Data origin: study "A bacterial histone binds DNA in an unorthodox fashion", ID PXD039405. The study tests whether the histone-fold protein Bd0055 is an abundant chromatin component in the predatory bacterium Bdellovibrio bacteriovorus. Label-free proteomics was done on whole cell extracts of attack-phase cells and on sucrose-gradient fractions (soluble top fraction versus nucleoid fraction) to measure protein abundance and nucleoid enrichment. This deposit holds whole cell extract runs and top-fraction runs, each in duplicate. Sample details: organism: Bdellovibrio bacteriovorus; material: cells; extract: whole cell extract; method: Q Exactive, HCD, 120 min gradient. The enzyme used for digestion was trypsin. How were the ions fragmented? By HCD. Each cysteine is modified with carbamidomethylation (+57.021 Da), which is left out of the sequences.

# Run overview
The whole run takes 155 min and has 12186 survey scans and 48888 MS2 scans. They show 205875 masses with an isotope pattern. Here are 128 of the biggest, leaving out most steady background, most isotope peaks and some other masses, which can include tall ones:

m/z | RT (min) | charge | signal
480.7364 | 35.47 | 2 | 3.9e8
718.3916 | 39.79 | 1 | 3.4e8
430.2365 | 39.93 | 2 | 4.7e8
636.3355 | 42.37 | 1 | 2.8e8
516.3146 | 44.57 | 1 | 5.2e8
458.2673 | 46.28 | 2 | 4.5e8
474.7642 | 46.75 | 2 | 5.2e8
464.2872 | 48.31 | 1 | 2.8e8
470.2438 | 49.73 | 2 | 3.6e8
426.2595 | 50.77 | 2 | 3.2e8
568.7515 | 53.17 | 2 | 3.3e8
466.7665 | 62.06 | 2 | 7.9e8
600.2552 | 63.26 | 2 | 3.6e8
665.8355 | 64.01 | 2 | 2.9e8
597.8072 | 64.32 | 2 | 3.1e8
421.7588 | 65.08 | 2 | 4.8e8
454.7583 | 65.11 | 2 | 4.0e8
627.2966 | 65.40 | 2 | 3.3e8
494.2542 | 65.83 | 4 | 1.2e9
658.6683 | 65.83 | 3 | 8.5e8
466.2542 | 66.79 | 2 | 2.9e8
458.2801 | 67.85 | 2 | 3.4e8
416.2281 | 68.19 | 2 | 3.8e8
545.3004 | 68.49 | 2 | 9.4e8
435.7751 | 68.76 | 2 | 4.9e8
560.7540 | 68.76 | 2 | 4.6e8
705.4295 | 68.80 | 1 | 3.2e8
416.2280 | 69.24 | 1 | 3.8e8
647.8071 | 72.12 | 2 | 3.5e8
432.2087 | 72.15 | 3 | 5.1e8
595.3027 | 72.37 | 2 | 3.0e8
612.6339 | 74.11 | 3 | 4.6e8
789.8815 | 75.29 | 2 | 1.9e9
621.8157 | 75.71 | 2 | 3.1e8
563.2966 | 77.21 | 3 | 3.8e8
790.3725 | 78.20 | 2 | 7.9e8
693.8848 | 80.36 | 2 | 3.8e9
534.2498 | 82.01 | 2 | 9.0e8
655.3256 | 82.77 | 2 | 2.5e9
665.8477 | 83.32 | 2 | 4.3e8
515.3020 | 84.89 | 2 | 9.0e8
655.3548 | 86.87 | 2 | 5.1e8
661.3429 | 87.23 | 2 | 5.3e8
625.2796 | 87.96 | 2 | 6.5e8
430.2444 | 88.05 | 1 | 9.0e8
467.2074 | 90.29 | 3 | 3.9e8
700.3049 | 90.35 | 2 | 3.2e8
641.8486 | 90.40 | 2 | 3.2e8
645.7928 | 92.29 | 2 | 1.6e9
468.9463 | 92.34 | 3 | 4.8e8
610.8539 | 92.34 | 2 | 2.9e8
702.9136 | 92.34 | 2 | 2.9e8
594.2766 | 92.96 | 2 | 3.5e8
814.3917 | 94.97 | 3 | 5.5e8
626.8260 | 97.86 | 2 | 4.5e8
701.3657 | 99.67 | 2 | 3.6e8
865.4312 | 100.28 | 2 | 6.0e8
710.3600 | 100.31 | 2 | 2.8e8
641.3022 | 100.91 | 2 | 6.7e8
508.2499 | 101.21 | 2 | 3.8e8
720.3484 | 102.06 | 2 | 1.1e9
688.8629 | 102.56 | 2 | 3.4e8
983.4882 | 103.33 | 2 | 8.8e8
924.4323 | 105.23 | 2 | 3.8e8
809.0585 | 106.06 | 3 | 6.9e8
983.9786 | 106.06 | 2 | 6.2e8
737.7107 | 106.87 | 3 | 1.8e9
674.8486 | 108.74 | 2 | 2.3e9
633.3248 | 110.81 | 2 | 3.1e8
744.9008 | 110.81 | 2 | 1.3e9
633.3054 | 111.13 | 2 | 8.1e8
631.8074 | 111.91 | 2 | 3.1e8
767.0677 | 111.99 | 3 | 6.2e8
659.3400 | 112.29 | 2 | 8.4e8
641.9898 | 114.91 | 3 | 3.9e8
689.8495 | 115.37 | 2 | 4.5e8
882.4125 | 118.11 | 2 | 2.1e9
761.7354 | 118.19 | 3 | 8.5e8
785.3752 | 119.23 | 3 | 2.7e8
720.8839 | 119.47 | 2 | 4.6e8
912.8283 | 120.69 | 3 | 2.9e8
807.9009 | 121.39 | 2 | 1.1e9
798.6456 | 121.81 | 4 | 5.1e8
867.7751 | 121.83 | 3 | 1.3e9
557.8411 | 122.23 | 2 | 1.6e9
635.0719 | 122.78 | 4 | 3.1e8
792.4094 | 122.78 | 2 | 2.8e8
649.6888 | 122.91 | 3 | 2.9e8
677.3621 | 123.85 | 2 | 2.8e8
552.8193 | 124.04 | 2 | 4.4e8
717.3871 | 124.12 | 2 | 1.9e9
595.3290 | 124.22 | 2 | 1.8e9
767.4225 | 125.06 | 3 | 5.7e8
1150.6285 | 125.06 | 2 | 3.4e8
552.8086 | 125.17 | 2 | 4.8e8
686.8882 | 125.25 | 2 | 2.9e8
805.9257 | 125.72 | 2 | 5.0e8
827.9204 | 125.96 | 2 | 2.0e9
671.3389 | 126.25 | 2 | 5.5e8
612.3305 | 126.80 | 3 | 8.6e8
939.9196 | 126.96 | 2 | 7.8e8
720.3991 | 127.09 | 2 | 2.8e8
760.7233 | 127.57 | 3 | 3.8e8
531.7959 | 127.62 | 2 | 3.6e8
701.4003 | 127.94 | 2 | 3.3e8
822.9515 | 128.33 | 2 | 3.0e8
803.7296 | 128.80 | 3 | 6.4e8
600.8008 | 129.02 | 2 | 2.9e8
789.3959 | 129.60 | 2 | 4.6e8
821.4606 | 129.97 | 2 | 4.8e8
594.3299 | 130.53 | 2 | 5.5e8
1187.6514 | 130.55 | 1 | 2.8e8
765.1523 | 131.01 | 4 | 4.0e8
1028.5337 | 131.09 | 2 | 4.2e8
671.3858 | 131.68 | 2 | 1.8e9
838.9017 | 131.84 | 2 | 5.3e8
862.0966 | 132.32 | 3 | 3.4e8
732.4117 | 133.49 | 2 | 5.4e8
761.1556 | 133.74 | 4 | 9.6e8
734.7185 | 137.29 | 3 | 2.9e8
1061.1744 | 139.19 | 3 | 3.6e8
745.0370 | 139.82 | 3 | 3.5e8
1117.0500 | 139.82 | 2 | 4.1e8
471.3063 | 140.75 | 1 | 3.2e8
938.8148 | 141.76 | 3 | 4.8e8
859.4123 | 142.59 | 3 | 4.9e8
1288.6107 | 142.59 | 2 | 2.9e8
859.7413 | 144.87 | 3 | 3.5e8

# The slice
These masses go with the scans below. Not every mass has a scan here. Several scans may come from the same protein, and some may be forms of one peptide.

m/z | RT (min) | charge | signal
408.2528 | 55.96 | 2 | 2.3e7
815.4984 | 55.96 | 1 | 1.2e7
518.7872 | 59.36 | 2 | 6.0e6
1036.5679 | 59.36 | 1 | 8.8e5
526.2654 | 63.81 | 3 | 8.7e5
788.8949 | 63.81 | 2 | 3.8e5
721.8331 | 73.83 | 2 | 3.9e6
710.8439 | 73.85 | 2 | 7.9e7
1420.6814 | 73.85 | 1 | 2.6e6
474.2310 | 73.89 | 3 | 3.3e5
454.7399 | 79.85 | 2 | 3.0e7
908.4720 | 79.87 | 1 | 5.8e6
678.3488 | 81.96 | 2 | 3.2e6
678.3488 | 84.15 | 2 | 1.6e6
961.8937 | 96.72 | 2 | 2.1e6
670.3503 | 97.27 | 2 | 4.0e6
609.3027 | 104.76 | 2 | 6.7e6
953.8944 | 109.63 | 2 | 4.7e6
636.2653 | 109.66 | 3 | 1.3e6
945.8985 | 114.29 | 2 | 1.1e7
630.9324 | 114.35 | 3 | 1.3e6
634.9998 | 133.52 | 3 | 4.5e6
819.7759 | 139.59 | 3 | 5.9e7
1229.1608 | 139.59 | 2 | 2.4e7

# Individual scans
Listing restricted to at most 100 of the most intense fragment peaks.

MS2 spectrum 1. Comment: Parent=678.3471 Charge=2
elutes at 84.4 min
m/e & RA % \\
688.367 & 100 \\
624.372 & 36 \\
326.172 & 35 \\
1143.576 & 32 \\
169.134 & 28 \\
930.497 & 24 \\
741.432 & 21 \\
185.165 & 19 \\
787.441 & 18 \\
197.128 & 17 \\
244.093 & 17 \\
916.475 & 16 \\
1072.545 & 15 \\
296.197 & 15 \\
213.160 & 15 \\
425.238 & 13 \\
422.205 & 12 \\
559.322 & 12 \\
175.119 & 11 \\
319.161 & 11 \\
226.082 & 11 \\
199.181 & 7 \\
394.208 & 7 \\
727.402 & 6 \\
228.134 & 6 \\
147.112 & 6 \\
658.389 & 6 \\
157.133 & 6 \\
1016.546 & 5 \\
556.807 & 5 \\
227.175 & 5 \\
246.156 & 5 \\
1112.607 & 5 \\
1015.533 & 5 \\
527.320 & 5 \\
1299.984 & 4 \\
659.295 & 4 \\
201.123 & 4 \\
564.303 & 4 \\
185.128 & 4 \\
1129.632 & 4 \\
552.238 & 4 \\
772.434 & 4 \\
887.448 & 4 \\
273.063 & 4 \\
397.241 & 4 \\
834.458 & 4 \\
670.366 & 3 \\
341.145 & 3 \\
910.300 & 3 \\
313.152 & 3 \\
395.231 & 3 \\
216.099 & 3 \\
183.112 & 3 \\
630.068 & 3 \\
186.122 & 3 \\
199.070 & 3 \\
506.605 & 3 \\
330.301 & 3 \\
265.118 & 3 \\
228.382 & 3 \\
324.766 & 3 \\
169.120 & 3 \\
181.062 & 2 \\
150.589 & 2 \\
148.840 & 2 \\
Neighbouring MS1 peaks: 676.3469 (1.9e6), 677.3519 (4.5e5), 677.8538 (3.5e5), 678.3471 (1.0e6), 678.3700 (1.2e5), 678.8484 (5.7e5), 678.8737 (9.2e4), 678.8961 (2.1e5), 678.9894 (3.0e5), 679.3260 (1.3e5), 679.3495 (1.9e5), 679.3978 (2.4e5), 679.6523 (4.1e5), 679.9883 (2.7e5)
Peak labels: y1 (147.112), y6 (688.367), y7 (787.441), y8 (916.475), y9 (1015.533), y10 (1112.607), y10(2+) (556.807), b2 (244.093), b3 (341.145), y5-CH4SO (527.320), y6-CH4SO (624.372), y6-H2O (670.366), b2-H2O (226.082), b4-H2O (422.205), b5-NH3 (552.238), a2 (216.099), a3 (313.152), internal PVE (326.172), internal PPSL (395.231), internal PVEV (425.238)
Proposed peptides:
#1 ENPVEVPPSLM(ox)K (99%)

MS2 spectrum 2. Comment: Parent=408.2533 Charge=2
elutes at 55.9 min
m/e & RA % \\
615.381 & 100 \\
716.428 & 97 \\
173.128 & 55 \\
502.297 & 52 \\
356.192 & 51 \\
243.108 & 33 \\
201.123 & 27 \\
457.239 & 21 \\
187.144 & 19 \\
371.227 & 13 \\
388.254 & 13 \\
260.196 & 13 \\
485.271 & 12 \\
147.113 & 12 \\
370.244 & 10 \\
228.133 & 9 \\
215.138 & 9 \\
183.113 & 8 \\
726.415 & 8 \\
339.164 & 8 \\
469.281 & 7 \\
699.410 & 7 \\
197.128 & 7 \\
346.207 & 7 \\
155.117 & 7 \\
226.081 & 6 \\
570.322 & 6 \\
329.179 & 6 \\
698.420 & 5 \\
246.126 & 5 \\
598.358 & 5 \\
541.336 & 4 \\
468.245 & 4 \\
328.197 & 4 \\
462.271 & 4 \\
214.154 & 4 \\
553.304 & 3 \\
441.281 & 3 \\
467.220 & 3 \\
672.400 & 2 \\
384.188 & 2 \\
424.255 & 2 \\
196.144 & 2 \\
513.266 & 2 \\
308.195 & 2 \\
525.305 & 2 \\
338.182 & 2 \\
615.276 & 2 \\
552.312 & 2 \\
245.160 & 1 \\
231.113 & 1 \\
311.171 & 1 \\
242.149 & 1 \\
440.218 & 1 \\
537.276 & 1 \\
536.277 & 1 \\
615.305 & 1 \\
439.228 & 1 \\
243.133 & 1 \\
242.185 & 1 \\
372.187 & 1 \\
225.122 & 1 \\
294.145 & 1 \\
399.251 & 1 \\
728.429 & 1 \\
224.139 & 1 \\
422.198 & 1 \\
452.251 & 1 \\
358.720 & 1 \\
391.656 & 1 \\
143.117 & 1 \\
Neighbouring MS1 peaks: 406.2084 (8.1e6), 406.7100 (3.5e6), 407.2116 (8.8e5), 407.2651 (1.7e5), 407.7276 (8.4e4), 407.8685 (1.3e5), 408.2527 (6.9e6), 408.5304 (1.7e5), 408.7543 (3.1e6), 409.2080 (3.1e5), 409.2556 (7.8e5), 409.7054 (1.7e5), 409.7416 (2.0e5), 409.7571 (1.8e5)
Peak labels: y1 (147.113), y2 (260.196), y3 (388.254), y4 (502.297), y5 (615.381), y5(2+) (308.195), y6 (716.428), y6(2+) (358.720), b2 (201.123), y2-H2O (242.185), y3-H2O (370.244), y3-NH3 (371.227), y4-NH3 (485.271), y5-NH3 (598.358), y6-H2O (698.420), b2-H2O (183.113), a2 (173.128), prec-H2O(2+) (399.251), internal TL-CO (187.144), internal TL-H2O (197.128), internal QI-CO (214.154), internal TL (215.138), internal LN (228.133), internal QI (242.149), internal NQ (243.108), internal TLN-H2O (311.171), internal TLN (329.179), internal LNQ (356.192), internal TLNQ (457.239)
Proposed peptides:
#1 VTLNQIK (99%)

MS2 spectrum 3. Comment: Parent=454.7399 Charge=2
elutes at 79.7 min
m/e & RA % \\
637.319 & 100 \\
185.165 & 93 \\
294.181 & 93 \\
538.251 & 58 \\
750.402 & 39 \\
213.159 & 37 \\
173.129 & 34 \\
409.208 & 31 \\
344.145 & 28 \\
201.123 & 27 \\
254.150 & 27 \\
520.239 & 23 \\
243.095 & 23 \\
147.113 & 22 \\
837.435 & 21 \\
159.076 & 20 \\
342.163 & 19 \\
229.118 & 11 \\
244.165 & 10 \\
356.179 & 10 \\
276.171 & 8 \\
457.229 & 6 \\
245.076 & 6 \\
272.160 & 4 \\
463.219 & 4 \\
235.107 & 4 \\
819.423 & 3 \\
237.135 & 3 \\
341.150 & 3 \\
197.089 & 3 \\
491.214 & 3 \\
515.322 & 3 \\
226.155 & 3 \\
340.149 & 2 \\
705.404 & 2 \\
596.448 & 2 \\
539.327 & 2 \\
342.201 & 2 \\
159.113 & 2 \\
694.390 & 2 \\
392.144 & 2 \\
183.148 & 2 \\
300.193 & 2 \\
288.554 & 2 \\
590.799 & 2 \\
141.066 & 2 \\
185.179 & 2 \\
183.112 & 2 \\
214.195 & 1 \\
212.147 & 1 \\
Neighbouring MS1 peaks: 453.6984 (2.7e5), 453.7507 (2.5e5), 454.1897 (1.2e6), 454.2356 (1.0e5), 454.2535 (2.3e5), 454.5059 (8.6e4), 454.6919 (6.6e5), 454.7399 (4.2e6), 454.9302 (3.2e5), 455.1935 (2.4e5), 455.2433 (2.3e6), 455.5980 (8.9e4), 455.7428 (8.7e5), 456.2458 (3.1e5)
Peak labels: y1 (147.113), y2 (294.181), y3 (409.208), y4 (538.251), y5 (637.319), y6 (750.402), y7 (837.435), b2 (159.076), b3 (272.160), y2-H2O (276.171), y4-H2O (520.239), y7-H2O (819.423), b2-H2O (141.066), b3-H2O (254.150), a3 (244.165), internal SL-CO (173.129), internal SL-H2O (183.112), internal LV-CO (185.165), internal SL (201.123), internal LV (213.159), internal VE (229.118), internal ED (245.076), internal SLV (300.193), internal LVE (342.201), internal VED (344.145), internal EDF (392.144), internal LVED (457.229), internal VEDF (491.214)
Proposed peptides:
#1 ASLVEDFK (99%)

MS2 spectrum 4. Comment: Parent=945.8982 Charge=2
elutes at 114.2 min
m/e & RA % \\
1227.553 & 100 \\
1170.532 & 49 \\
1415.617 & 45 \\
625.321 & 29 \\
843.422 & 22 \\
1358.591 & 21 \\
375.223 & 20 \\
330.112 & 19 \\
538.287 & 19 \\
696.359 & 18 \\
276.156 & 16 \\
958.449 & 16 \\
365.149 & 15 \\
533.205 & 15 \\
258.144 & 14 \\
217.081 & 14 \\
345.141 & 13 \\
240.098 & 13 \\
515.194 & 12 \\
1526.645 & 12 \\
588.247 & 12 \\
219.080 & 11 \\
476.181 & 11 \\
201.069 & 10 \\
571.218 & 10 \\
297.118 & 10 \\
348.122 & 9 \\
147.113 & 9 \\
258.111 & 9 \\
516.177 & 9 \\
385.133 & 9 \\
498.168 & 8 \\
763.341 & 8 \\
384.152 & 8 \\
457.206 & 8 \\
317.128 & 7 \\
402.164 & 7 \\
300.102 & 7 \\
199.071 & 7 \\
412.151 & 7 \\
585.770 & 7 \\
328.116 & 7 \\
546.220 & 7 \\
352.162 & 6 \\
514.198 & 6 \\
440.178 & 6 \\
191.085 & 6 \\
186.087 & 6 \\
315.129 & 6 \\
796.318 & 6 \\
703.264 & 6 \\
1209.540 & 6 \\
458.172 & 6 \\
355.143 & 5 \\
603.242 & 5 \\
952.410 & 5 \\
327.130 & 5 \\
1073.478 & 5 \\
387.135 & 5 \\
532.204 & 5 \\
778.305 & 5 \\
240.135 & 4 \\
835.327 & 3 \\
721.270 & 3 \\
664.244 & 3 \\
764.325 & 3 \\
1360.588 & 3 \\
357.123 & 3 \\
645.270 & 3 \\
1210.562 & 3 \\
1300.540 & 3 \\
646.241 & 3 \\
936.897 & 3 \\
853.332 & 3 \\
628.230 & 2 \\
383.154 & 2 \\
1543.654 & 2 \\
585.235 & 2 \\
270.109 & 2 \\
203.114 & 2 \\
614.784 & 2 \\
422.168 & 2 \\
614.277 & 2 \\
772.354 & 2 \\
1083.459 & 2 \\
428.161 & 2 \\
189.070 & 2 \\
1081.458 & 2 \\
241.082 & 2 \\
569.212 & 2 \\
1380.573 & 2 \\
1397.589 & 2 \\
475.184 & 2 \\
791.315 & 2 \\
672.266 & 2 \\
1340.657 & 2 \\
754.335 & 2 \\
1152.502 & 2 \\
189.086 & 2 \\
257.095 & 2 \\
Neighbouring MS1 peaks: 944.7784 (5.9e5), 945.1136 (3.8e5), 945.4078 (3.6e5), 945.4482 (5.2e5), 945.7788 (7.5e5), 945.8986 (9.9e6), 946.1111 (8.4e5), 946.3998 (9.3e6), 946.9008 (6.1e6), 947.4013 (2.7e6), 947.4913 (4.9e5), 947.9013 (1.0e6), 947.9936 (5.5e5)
Peak labels: y1 (147.113), y2 (276.156), y3 (375.223), y4 (538.287), y5 (625.321), y6 (696.359), y7 (843.422), y8 (958.449), y9 (1073.478), y10 (1170.532), y10(2+) (585.770), y11 (1227.553), y11(2+) (614.277), y12 (1358.591), y13 (1415.617), b2 (219.080), b3 (348.122), b4 (476.181), b5 (533.205), b6 (664.244), b7 (721.270), y2-H2O (258.144), y11-H2O (1209.540), y14-NH3 (1526.645), y14-H2O(2+) (763.341), b2-H2O (201.069), b3-H2O (330.112), b4-H2O (458.172), b5-H2O (515.194), b5-NH3 (516.177), a2 (191.085), prec-H2O(2+) (936.897), internal QG (186.087), internal GM (189.070), internal SE-CO (189.086), internal SE-H2O (199.071), internal SE (217.081), internal EQ-H2O (240.098), internal EQ (258.111), internal GPD (270.109), internal EQG-H2O (297.118), internal EQG (315.129), internal QGM (317.128), internal SEQ-H2O (327.130), internal PDD (328.116), internal SEQ (345.141), internal GPDD (385.133), internal SEQG (402.164), internal PDDF (475.184), internal PDDFA (546.220), y11(2+) isotope (614.784)
Proposed peptides:
#1 MSEQGMGPDDFASYVEK (99%)

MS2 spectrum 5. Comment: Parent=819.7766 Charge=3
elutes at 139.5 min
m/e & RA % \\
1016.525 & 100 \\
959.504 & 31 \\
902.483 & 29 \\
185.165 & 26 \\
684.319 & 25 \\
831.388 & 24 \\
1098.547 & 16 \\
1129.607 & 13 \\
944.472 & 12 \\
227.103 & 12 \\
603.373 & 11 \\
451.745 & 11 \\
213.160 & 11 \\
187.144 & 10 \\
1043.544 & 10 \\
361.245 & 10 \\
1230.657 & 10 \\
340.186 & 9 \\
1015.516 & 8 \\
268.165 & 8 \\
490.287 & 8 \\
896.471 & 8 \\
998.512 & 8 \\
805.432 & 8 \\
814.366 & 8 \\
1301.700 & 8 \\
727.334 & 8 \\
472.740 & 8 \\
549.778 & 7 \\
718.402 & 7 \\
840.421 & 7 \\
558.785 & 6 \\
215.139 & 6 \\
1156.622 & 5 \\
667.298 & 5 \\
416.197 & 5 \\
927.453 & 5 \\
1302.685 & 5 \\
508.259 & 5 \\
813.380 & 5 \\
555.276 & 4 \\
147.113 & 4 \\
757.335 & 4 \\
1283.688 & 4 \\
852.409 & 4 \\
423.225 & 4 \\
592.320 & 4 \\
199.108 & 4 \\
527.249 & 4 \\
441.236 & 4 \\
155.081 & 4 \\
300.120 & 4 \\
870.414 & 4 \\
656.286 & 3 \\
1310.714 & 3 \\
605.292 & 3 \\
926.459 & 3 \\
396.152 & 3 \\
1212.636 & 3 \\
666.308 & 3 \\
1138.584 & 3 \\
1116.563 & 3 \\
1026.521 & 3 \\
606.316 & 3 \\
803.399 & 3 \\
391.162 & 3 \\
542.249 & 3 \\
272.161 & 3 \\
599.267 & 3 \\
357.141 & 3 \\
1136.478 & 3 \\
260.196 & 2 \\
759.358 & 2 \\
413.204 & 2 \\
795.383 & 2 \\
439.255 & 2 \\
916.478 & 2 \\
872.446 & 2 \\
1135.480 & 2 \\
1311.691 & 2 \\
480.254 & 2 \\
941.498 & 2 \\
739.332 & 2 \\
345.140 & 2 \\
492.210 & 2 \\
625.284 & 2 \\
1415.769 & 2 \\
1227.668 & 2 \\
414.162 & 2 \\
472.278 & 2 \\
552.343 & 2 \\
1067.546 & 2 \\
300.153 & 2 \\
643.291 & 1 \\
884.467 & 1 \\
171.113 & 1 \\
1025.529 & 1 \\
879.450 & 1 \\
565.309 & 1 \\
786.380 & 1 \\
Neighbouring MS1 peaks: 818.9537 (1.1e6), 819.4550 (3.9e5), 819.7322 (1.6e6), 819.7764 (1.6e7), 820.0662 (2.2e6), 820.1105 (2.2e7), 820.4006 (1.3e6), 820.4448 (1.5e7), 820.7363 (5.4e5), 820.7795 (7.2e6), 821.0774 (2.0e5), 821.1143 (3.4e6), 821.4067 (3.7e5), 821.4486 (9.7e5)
Peak labels: y1 (147.113), y2 (260.196), y3 (361.245), y4 (490.287), y5 (603.373), y6 (718.402), y7 (805.432), y8 (902.483), y8(2+) (451.745), y9 (959.504), y9(2+) (480.254), y10 (1016.525), y11 (1129.607), y11(2+) (565.309), y12 (1230.657), y13 (1301.700), b2 (213.160), b4 (439.255), b5 (552.343), b8 (896.471), b9 (1043.544), b10 (1156.622), b11 (1227.668), y4-H2O (472.278), y8-H2O (884.467), y9-H2O (941.498), y10-H2O (998.512), y13-H2O (1283.688), b8-NH3 (879.450), b9-H2O (1025.529), b9-NH3 (1026.521), b12-NH3 (1311.691), a2 (185.165), internal GP (155.081), internal LG (171.113), internal LT-CO (187.144), internal PE-CO (199.108), internal LT (215.139), internal PE (227.103), internal TLG (272.161), internal PSD (300.120), internal LPE (340.186), internal TNE (345.140), internal GPSD (357.141), internal NEF (391.162), internal PSDL (413.204), internal PELT (441.236), internal TNEF (492.210), internal PSDLE (542.249), internal PELTN (555.276), internal PSDLET (643.291), internal PELTNE (684.319)
Proposed peptides:
#1 VLPELTNEFLATLGGPSDLETLK (99%)

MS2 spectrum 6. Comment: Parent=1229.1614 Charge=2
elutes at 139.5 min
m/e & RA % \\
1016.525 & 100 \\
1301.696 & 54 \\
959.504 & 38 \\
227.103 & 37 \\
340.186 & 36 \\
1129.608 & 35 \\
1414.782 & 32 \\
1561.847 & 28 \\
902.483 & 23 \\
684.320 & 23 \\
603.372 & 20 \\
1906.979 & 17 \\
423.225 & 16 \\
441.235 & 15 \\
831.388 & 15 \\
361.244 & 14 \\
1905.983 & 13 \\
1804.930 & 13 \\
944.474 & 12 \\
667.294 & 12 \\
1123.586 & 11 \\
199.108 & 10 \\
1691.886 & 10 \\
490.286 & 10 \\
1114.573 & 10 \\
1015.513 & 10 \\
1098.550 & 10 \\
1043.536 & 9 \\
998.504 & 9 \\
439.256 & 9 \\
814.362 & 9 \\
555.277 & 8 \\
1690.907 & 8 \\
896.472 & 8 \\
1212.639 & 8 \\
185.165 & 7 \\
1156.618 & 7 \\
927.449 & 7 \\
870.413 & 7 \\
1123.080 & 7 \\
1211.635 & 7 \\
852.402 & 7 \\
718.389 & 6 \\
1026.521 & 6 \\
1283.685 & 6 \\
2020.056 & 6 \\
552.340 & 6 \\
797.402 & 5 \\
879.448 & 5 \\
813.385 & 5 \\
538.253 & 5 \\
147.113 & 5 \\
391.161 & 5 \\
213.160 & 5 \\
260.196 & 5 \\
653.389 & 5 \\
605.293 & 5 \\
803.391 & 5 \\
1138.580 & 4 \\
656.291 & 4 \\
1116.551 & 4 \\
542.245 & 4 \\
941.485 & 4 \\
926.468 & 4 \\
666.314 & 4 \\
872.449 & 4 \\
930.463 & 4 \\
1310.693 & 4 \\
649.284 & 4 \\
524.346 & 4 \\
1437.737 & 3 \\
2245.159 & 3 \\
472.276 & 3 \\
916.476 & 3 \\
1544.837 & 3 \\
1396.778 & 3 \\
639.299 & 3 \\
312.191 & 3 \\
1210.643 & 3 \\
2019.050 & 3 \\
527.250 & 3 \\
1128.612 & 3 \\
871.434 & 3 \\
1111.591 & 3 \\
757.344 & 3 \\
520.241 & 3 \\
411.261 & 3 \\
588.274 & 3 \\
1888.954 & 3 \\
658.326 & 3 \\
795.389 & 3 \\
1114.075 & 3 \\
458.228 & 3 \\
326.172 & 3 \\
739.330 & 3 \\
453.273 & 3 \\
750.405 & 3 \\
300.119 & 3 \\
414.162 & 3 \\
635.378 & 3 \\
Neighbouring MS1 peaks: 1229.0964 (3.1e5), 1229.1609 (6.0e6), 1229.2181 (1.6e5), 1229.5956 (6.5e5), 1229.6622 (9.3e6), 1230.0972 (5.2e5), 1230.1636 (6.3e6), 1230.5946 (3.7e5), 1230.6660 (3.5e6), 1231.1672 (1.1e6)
The same neutral mass as scan 5, in a different charge state and at about the same time. The peaks in common include scan 5's y3, y4, y5, y8, y9, y10, y11 and y13.
Peak labels: y1 (147.113), y2 (260.196), y3 (361.244), y4 (490.286), y5 (603.372), y8 (902.483), y9 (959.504), y10 (1016.525), y11 (1129.608), y13 (1301.696), y14 (1414.782), y15 (1561.847), y16 (1690.907), y17 (1804.930), y18 (1905.983), y19 (2019.050), y21 (2245.159), y21(2+) (1123.080), b2 (213.160), b4 (439.256), b5 (552.340), b6 (653.389), b8 (896.472), b9 (1043.536), b10 (1156.618), y4-H2O (472.276), y9-H2O (941.485), y11-H2O (1111.591), y12-H2O (1212.639), y13-H2O (1283.685), y14-H2O (1396.778), y18-NH3 (1888.954), y21-H2O(2+) (1114.075), y21-NH3(2+) (1114.573), b6-H2O (635.378), b7-NH3 (750.405), b8-NH3 (879.448), b9-NH3 (1026.521), b11-NH3 (1210.643), b12-H2O (1310.693), a2 (185.165), a4 (411.261), a5 (524.346), internal PE-CO (199.108), internal PE (227.103), internal PSD (300.119), internal LPE (340.186), internal NEF (391.161), internal PELT (441.235), internal LPEL (453.273), internal ELTN (458.228), internal PSDLE (542.245), internal PELTN (555.277), internal PELTNE (684.320), y21(2+) isotope (1123.586), y18 isotope (1906.979), y19 isotope (2020.056)
Proposed peptides:
#1 VLPELTNEFLATLGGPSDLETLK (99%)

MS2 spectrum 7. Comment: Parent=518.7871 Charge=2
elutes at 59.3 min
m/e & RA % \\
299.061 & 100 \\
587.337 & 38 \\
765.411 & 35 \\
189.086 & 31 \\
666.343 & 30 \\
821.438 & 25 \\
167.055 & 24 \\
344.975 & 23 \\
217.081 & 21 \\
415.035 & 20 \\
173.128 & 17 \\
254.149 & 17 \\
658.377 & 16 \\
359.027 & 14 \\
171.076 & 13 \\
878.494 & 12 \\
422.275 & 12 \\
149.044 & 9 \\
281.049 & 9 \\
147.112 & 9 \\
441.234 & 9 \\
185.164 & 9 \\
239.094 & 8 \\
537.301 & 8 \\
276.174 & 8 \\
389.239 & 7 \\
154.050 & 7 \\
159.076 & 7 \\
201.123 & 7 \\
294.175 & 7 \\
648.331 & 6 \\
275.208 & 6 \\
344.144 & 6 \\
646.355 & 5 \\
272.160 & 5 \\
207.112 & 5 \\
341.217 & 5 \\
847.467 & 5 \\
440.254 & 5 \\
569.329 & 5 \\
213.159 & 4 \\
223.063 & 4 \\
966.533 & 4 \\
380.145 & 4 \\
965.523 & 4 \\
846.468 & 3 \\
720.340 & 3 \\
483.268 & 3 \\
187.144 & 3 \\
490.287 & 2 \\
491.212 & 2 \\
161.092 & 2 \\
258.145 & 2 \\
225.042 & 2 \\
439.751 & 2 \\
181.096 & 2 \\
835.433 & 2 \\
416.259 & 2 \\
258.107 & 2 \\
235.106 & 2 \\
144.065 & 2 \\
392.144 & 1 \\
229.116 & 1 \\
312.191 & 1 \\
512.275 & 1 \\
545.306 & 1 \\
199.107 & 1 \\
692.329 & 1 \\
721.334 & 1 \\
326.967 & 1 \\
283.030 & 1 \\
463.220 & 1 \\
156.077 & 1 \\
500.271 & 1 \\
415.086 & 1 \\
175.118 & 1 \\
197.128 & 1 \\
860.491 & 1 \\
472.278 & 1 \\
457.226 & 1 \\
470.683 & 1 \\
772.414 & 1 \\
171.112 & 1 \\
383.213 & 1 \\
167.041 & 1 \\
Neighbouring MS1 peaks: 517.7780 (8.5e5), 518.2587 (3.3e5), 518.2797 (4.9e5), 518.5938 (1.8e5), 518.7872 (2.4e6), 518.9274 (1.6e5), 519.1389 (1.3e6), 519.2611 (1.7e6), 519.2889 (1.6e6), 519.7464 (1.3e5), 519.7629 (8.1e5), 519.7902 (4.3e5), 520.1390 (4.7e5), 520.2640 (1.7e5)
Relative to scan 3, the neutral mass is about 128.09 Da heavier. Shared peaks include scan 3's b2, b3 and y1. Shifted by that mass: that scan's y2 to 422.275 (y3 here), y3 to 537.301 (y4 here), y4 to 666.343 (y5 here), y5 to 765.411 (y6 here), y6 to 878.494 (y7 here).
Peak labels: y1 (147.112), y2 (275.208), y3 (422.275), y4 (537.301), y5 (666.343), y6 (765.411), y6(2+) (383.213), y7 (878.494), y7(2+) (439.751), y8 (965.523), y8(2+) (483.268), b2 (159.076), b3 (272.160), b5 (500.271), y5-H2O (648.331), y7-H2O (860.491), b3-H2O (254.149), a5 (472.278), internal VED (344.144), internal EDF (392.144), internal LVED (457.226), internal VEDF (491.212), y8 isotope (966.533)
Proposed peptides:
#1 ASLVEDFKK (99%)

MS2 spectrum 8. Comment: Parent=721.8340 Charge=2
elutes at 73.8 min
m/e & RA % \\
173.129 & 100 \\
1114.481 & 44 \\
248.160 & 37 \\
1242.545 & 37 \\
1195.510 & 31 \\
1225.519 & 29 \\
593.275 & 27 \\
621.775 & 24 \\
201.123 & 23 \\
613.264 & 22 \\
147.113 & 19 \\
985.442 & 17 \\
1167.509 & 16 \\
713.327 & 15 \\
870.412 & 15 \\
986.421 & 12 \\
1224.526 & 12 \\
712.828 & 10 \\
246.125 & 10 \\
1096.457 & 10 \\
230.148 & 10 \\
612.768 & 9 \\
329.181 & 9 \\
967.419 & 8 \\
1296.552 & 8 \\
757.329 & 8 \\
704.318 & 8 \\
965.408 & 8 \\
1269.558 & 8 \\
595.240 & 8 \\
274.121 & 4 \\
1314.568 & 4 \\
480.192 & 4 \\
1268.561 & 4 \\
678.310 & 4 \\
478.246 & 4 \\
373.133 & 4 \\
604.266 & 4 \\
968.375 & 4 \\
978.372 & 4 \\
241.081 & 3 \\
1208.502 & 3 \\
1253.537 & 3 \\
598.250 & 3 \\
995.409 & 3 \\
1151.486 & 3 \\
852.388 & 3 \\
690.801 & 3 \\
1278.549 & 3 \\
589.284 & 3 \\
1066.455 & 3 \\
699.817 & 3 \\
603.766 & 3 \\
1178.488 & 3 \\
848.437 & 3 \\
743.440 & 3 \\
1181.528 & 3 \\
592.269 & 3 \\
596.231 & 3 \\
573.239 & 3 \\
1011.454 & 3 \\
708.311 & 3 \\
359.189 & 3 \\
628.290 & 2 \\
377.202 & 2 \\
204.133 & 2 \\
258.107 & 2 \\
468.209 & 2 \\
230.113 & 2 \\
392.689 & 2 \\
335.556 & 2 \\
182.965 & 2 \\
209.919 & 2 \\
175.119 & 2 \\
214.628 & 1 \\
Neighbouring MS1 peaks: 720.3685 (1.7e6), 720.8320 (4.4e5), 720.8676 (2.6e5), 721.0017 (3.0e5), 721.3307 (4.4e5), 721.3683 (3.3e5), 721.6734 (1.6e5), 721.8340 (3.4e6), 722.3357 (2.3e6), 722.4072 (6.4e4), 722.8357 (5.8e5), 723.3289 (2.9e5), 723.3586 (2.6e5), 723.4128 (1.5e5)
Peak labels: y1 (147.113), y2 (248.160), y3 (377.202), y4 (478.246), y7 (848.437), y8 (985.442), y9 (1114.481), y10 (1242.545), y10(2+) (621.775), y11(2+) (678.310), b2 (201.123), b3 (329.181), b5 (595.240), b6 (708.311), b8 (965.408), b9 (1066.455), b10 (1195.510), b11 (1296.552), y2-H2O (230.148), y3-H2O (359.189), y5-NH3 (589.284), y8-H2O (967.419), y9-H2O (1096.457), y10-H2O (1224.526), y10-NH3 (1225.519), y10-H2O(2+) (612.768), y10-NH3(2+) (613.264), b10-NH3 (1178.488), b11-H2O (1278.549), a2 (173.129), a10 (1167.509), a11 (1268.561), prec-H2O(2+) (712.828), prec-NH3(2+) (713.327), internal QT (230.113), internal QE (258.107)
Proposed peptides:
#1 SIQEDLEQTETK with a sodium ion in place of a proton (+21.982 Da); the site is not settled (90%)

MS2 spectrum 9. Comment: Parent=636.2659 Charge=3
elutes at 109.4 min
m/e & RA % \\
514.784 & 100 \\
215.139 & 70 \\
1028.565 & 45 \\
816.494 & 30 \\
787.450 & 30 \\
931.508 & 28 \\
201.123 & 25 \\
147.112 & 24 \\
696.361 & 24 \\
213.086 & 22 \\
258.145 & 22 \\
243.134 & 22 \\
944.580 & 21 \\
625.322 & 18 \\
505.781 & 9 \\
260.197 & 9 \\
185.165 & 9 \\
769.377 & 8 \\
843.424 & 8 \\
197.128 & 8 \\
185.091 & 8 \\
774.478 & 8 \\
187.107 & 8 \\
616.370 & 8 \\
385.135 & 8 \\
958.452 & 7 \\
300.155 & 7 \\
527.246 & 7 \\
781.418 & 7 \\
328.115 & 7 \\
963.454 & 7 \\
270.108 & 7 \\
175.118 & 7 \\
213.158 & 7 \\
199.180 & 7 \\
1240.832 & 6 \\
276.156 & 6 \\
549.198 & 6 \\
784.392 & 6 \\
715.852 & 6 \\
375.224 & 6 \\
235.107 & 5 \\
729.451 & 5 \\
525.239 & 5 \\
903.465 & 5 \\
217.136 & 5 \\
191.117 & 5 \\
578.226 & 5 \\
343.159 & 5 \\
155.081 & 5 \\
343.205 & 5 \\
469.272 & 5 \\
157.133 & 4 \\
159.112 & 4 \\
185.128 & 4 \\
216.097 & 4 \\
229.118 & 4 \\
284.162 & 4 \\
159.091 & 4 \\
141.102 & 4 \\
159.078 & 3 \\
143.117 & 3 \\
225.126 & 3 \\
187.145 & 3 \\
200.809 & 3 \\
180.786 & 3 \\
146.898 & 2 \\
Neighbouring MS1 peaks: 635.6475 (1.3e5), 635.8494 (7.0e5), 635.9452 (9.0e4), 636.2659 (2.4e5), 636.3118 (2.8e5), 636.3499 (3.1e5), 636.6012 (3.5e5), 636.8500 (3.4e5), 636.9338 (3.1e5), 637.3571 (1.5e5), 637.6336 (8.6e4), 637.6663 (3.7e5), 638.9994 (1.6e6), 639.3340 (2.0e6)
Against scan 4, the neutral mass is about 15.99 Da heavier. Shared peaks include scan 4's y1, y2, y3, y5, y6, y7 and y8. Moved by the same mass: that scan's b5 to 549.198.
Peak labels: y1 (147.112), y2 (276.156), y3 (375.224), y5 (625.322), y6 (696.361), y7 (843.424), y8 (958.452), b5 (549.198), y2-H2O (258.145)
Proposed peptides:
#1 M(ox)SEQGMGPDDFASYVEK (85%)
#2 MSEQGM(ox)GPDDFASYVEK (10%)

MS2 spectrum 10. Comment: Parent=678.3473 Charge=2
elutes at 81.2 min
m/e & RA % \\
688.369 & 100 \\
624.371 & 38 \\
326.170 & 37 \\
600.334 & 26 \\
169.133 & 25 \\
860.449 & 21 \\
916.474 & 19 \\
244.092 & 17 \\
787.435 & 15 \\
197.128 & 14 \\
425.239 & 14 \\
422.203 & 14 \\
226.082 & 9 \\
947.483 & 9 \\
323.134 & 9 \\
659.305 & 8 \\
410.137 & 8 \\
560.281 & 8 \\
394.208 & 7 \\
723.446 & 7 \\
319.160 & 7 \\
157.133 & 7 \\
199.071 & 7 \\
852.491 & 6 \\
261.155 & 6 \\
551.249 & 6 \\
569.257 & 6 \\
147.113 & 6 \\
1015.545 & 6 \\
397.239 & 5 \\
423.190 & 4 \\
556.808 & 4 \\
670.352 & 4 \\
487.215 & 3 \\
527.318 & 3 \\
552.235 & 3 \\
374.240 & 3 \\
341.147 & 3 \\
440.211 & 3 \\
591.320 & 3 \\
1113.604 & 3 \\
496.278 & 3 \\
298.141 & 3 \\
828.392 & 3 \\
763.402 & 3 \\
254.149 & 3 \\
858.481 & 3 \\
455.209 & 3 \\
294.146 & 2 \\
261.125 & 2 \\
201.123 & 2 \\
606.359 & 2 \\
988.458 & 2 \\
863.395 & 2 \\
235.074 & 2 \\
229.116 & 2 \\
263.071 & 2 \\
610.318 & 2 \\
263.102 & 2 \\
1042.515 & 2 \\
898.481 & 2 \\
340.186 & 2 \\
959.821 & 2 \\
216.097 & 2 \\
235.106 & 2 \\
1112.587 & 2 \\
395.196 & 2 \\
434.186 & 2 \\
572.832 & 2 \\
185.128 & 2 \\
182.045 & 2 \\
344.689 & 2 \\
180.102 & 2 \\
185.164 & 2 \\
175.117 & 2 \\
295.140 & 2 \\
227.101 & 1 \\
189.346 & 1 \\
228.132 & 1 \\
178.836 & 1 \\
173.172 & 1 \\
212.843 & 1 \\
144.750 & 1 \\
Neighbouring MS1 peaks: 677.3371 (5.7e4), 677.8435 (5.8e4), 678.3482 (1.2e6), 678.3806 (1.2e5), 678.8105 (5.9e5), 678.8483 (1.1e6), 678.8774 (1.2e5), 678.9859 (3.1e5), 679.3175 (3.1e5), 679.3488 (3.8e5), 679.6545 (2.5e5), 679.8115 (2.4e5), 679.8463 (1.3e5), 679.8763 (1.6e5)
Same precursor as scan 1, but 3 min earlier. Recurring here: scan 1's b3, y1, y6, y7, y8, y9, y10 and y10(2+).
Peak labels: y1 (147.113), y2 (294.146), y5 (591.320), y6 (688.369), y6(2+) (344.689), y7 (787.435), y8 (916.474), y9 (1015.545), y10 (1112.587), y10(2+) (556.808), b2 (244.092), b3 (341.147), b4 (440.211), b5 (569.257), y5-CH4SO (527.318), y6-CH4SO (624.371), y6-H2O (670.352), y8-H2O (898.481), b2-H2O (226.082), b3-H2O (323.134), b4-H2O (422.203), b4-NH3 (423.190), b5-H2O (551.249), b5-NH3 (552.235), a2 (216.097), internal PV-CO (169.133), internal PV (197.128), internal SL (201.123), internal VE (229.116), internal LM(ox) (261.125), internal PVE (326.170), internal PVEV (425.239)
Proposed peptides:
#1 ENPVEVPPSLM(ox)K (99%)

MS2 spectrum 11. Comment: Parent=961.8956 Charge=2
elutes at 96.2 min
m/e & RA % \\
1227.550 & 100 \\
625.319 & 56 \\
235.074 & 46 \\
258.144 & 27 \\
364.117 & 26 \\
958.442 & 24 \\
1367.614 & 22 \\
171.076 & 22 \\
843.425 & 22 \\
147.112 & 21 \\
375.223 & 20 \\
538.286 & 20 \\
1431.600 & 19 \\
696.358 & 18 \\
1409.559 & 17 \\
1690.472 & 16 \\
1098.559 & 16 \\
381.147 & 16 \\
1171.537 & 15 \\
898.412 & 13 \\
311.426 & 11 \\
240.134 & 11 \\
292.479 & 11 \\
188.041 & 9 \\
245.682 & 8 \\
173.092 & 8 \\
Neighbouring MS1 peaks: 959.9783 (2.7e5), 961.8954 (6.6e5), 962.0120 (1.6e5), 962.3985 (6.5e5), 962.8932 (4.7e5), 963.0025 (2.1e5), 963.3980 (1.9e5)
Against scan 9, this peptide measures about 16.00 Da heavier. The peaks in common include that scan's y1, y3, y5, y6, y7 and y8.
Peak labels: y1 (147.112), y3 (375.223), y4 (538.286), y5 (625.319), y6 (696.358), y7 (843.425), y8 (958.442), y11 (1227.550), y13 (1431.600), b2 (235.074), b3 (364.117), y2-H2O (258.144), y13-CH4SO (1367.614), b2-CH4SO (171.076)
Proposed peptides:
#1 M(ox)SEQGM(ox)GPDDFASYVEK (99%)

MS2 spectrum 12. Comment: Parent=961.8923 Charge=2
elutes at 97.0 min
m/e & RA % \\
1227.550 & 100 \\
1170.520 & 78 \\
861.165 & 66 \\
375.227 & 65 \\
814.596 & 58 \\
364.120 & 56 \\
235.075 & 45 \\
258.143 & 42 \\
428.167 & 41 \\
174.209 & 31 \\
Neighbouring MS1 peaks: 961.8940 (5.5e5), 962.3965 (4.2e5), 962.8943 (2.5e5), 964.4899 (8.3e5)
Same precursor as scan 11. The peaks in common include that scan's b2, b3, y3 and y11.
Peak labels: y3 (375.227), y10 (1170.520), y11 (1227.550), b2 (235.075), b3 (364.120), y2-H2O (258.143)
Proposed peptides:
#1 M(ox)SEQGM(ox)GPDDFASYVEK (90%)

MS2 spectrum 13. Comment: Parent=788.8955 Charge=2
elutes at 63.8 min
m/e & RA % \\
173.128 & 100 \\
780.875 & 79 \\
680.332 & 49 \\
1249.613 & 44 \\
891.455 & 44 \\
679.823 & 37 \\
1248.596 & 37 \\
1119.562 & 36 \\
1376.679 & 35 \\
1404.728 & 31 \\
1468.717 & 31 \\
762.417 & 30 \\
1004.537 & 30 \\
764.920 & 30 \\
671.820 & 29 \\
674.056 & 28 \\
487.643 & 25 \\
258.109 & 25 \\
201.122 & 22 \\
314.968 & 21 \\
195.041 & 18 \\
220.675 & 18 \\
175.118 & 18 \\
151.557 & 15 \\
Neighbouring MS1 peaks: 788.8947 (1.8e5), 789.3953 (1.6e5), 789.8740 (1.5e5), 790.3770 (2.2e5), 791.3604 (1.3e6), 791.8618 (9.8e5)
Compared with scan 8, this peptide measures about 134.12 Da heavier. The peaks in common include scan 8's b2. Moved by the same mass: scan 8's y8 to 1119.562 (y9 here), y9 to 1248.596 (y10 here), y10 to 1376.679 (y11 here).
Peak labels: y1 (175.118), y6 (762.417), y7 (891.455), y8 (1004.537), y9 (1119.562), y10 (1248.596), y11 (1376.679), b2 (201.122), y11-H2O(2+) (679.823), y11-NH3(2+) (680.332), a2 (173.128), internal QE (258.109)
Proposed peptides:
#1 SIQEDLEQTETKR (99%)

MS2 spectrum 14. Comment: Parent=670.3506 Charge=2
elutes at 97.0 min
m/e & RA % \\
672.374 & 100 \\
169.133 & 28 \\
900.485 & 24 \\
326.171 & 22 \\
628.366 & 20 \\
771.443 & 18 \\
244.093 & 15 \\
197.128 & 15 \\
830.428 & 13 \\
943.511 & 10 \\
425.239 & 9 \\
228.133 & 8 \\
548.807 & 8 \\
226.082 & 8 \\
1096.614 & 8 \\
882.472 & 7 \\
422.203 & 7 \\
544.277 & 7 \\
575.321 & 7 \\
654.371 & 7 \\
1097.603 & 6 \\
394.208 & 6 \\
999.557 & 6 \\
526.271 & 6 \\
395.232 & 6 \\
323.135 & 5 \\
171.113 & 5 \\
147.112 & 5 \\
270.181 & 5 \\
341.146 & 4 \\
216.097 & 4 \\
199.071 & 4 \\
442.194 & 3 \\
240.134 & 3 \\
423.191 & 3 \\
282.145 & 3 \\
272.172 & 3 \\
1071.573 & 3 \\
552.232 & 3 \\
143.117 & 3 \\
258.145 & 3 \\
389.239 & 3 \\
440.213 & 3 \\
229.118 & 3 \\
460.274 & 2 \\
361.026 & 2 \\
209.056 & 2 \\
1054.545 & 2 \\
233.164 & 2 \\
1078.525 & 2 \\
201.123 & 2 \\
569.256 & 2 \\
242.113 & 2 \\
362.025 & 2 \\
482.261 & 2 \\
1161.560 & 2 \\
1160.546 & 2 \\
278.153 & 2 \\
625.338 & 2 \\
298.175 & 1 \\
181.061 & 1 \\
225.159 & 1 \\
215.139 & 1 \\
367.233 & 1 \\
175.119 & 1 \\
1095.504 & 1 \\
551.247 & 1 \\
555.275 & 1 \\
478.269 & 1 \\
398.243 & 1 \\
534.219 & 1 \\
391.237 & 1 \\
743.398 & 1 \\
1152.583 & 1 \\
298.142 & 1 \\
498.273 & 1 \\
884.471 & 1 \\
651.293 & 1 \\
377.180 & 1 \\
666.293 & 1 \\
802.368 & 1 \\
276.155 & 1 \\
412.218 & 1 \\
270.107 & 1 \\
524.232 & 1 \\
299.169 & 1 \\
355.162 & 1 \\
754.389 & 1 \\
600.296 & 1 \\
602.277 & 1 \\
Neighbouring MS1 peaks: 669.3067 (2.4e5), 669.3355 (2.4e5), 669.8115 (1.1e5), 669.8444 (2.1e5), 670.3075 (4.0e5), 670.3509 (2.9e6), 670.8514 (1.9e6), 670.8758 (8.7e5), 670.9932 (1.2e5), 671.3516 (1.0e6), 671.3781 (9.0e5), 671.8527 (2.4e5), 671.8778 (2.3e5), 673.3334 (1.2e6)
Compared with scan 1, the neutral mass is about 15.99 Da lighter. Shared peaks include scan 1's b2, b3 and y1. Shifted by that mass: scan 1's y6 to 672.374, y7 to 771.443, y8 to 900.485, y9 to 999.557, y10 to 1096.614.
Peak labels: y1 (147.112), y2 (278.153), y3 (391.237), y4 (478.269), y5 (575.321), y6 (672.374), y7 (771.443), y8 (900.485), y9 (999.557), y10 (1096.614), y10(2+) (548.807), b2 (244.093), b3 (341.146), b4 (440.213), b5 (569.256), y6-H2O (654.371), y8-H2O (882.472), b2-H2O (226.082), b3-H2O (323.135), b4-H2O (422.203), b4-NH3 (423.191), b5-H2O (551.247), b5-NH3 (552.232), b6-NH3 (651.293), a2 (216.097), a4 (412.218), internal PV-CO (169.133), internal PV (197.128), internal SL (201.123), internal VE (229.118), internal PPS (282.145), internal PSL (298.175), internal PVE (326.171), internal PPSL (395.232), internal PVEV (425.239), internal PPSLM (526.271)
Proposed peptides:
#1 ENPVEVPPSLMK (99%)
Further peaks fit a co-eluting peptide: GLVQISDPAAIEK/2 at m/z 670.87, with b2 (171.113), b3 (270.181), y2 (276.155), y3 (389.239), b4 (398.243), y4 (460.274), y6 (628.366), y7 (743.398), y8 (830.428), y9 (943.511), y10 (1071.573)

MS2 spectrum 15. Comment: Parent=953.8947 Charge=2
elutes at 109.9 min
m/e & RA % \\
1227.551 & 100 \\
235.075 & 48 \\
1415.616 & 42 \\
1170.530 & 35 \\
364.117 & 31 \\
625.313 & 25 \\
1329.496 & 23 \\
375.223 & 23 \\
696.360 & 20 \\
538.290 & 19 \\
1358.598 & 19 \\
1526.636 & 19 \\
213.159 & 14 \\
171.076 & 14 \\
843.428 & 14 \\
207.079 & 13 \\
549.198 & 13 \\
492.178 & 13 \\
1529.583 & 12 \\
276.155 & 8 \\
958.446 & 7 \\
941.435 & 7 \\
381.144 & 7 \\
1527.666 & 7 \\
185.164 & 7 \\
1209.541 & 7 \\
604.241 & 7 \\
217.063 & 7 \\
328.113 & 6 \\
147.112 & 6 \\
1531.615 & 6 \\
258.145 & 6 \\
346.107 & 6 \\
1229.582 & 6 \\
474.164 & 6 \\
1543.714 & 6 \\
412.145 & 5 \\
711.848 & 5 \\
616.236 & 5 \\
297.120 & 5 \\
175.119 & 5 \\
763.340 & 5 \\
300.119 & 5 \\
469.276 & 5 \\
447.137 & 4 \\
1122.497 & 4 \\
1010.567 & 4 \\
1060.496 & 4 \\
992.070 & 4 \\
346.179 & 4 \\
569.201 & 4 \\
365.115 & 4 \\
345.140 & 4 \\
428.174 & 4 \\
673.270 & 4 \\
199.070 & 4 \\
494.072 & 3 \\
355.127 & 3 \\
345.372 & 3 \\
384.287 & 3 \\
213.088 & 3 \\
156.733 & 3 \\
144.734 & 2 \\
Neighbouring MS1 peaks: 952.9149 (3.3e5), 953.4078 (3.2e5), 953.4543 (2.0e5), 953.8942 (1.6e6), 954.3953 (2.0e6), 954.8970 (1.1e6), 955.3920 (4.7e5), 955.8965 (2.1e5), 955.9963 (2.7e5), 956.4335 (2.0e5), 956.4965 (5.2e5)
Same neutral mass as scan 9, at another charge and at about the same time. The peaks in common include scan 9's b5, y1, y2, y3, y5, y6, y7 and y8.
Peak labels: y1 (147.112), y2 (276.155), y3 (375.223), y4 (538.290), y5 (625.313), y6 (696.360), y7 (843.428), y8 (958.446), y10 (1170.530), y11 (1227.551), y12 (1358.598), y13 (1415.616), b2 (235.075), b3 (364.117), b4 (492.178), b5 (549.198), y2-H2O (258.145), y8-NH3 (941.435), y11-H2O (1209.541), y14-NH3 (1526.636), y14-H2O(2+) (763.340), b2-CH4SO (171.076), b2-H2O (217.063), b3-CH4SO (300.119), b3-H2O (346.107), b4-CH4SO (428.174), b4-H2O (474.164), b6-CH4SO (616.236), a2 (207.079), internal PD (213.088), internal PDD (328.113), internal SEQ (345.140)
Proposed peptides:
#1 M(ox)SEQGMGPDDFASYVEK (99%)

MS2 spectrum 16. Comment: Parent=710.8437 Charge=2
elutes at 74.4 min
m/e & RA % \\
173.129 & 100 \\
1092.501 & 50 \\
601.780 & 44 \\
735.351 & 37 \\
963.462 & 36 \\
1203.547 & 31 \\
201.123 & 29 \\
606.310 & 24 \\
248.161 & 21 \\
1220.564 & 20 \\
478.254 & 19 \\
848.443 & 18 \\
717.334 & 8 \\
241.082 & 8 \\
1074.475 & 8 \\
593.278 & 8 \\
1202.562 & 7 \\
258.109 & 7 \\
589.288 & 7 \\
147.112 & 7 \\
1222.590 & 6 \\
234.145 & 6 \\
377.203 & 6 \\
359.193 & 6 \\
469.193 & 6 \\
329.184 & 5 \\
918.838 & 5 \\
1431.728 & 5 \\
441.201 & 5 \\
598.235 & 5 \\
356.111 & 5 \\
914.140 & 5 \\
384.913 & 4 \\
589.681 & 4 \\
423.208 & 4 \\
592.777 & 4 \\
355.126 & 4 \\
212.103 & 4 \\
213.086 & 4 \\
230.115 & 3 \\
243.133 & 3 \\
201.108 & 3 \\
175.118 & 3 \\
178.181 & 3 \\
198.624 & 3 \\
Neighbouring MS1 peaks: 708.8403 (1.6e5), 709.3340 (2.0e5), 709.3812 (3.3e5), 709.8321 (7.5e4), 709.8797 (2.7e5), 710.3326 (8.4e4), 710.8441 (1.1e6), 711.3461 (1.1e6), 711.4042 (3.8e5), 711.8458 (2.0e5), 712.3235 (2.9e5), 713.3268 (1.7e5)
Against scan 8, the neutral mass is about 21.98 Da lighter. Recurring here: scan 8's b2, b3, y1, y2, y3, y4 and y7. Shifted by that mass: that scan's y8 to 963.462, y9 to 1092.501, y10 to 1220.564.
Peak labels: y1 (147.112), y2 (248.161), y3 (377.203), y4 (478.254), y5 (606.310), y6 (735.351), y7 (848.443), y8 (963.462), y9 (1092.501), y10 (1220.564), b2 (201.123), b3 (329.184), y3-H2O (359.193), y5-NH3 (589.288), y6-H2O (717.334), y10-H2O (1202.562), y10-NH3 (1203.547), y10-H2O(2+) (601.780), b4-NH3 (441.201), a2 (173.129), internal QT-H2O (212.103), internal QT (230.115), internal LE (243.133), internal QE (258.109)
Proposed peptides:
#1 SIQEDLEQTETK (99%)

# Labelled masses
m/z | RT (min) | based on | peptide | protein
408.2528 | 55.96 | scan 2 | VTLNQIK | tig
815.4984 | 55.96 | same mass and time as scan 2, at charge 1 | VTLNQIK | tig
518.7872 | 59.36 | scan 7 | ASLVEDFKK | tig
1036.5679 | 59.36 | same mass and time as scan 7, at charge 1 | ASLVEDFKK | tig
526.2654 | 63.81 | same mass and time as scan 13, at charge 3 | SIQEDLEQTETKR | tig
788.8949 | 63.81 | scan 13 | SIQEDLEQTETKR | tig
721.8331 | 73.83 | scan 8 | SIQEDLEQTETK with a sodium ion in place of a proton (+21.982 Da); the site is not settled | tig
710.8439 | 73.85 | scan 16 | SIQEDLEQTETK | tig
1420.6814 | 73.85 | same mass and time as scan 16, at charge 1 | SIQEDLEQTETK | tig
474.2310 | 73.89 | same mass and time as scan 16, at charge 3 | SIQEDLEQTETK | tig
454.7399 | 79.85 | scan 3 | ASLVEDFK | tig
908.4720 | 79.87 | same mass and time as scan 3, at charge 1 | ASLVEDFK | tig
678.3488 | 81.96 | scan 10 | ENPVEVPPSLM(ox)K | tig
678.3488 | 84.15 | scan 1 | ENPVEVPPSLM(ox)K | tig
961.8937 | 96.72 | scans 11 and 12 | M(ox)SEQGM(ox)GPDDFASYVEK | tig
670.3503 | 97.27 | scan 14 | ENPVEVPPSLMK | tig
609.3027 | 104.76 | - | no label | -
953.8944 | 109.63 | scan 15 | M(ox)SEQGMGPDDFASYVEK | tig
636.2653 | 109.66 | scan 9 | M(ox)SEQGMGPDDFASYVEK (site uncertain) | tig
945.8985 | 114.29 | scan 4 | MSEQGMGPDDFASYVEK | tig
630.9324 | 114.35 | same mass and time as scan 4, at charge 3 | MSEQGMGPDDFASYVEK | tig
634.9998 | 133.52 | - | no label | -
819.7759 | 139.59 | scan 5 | VLPELTNEFLATLGGPSDLETLK | tig
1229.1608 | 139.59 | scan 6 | VLPELTNEFLATLGGPSDLETLK | tig

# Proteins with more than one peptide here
- Scans 1, 2, 3, 4, 5, 6, 7, 8, 9, 10, 11, 12, 13, 14, 15 and 16: 8 peptides of Trigger factor (tig, Q6MH01). These scans cover residues 237-243, 246-268, 270-282, 298-309, 313-321 and 323-339 of its 437 residues.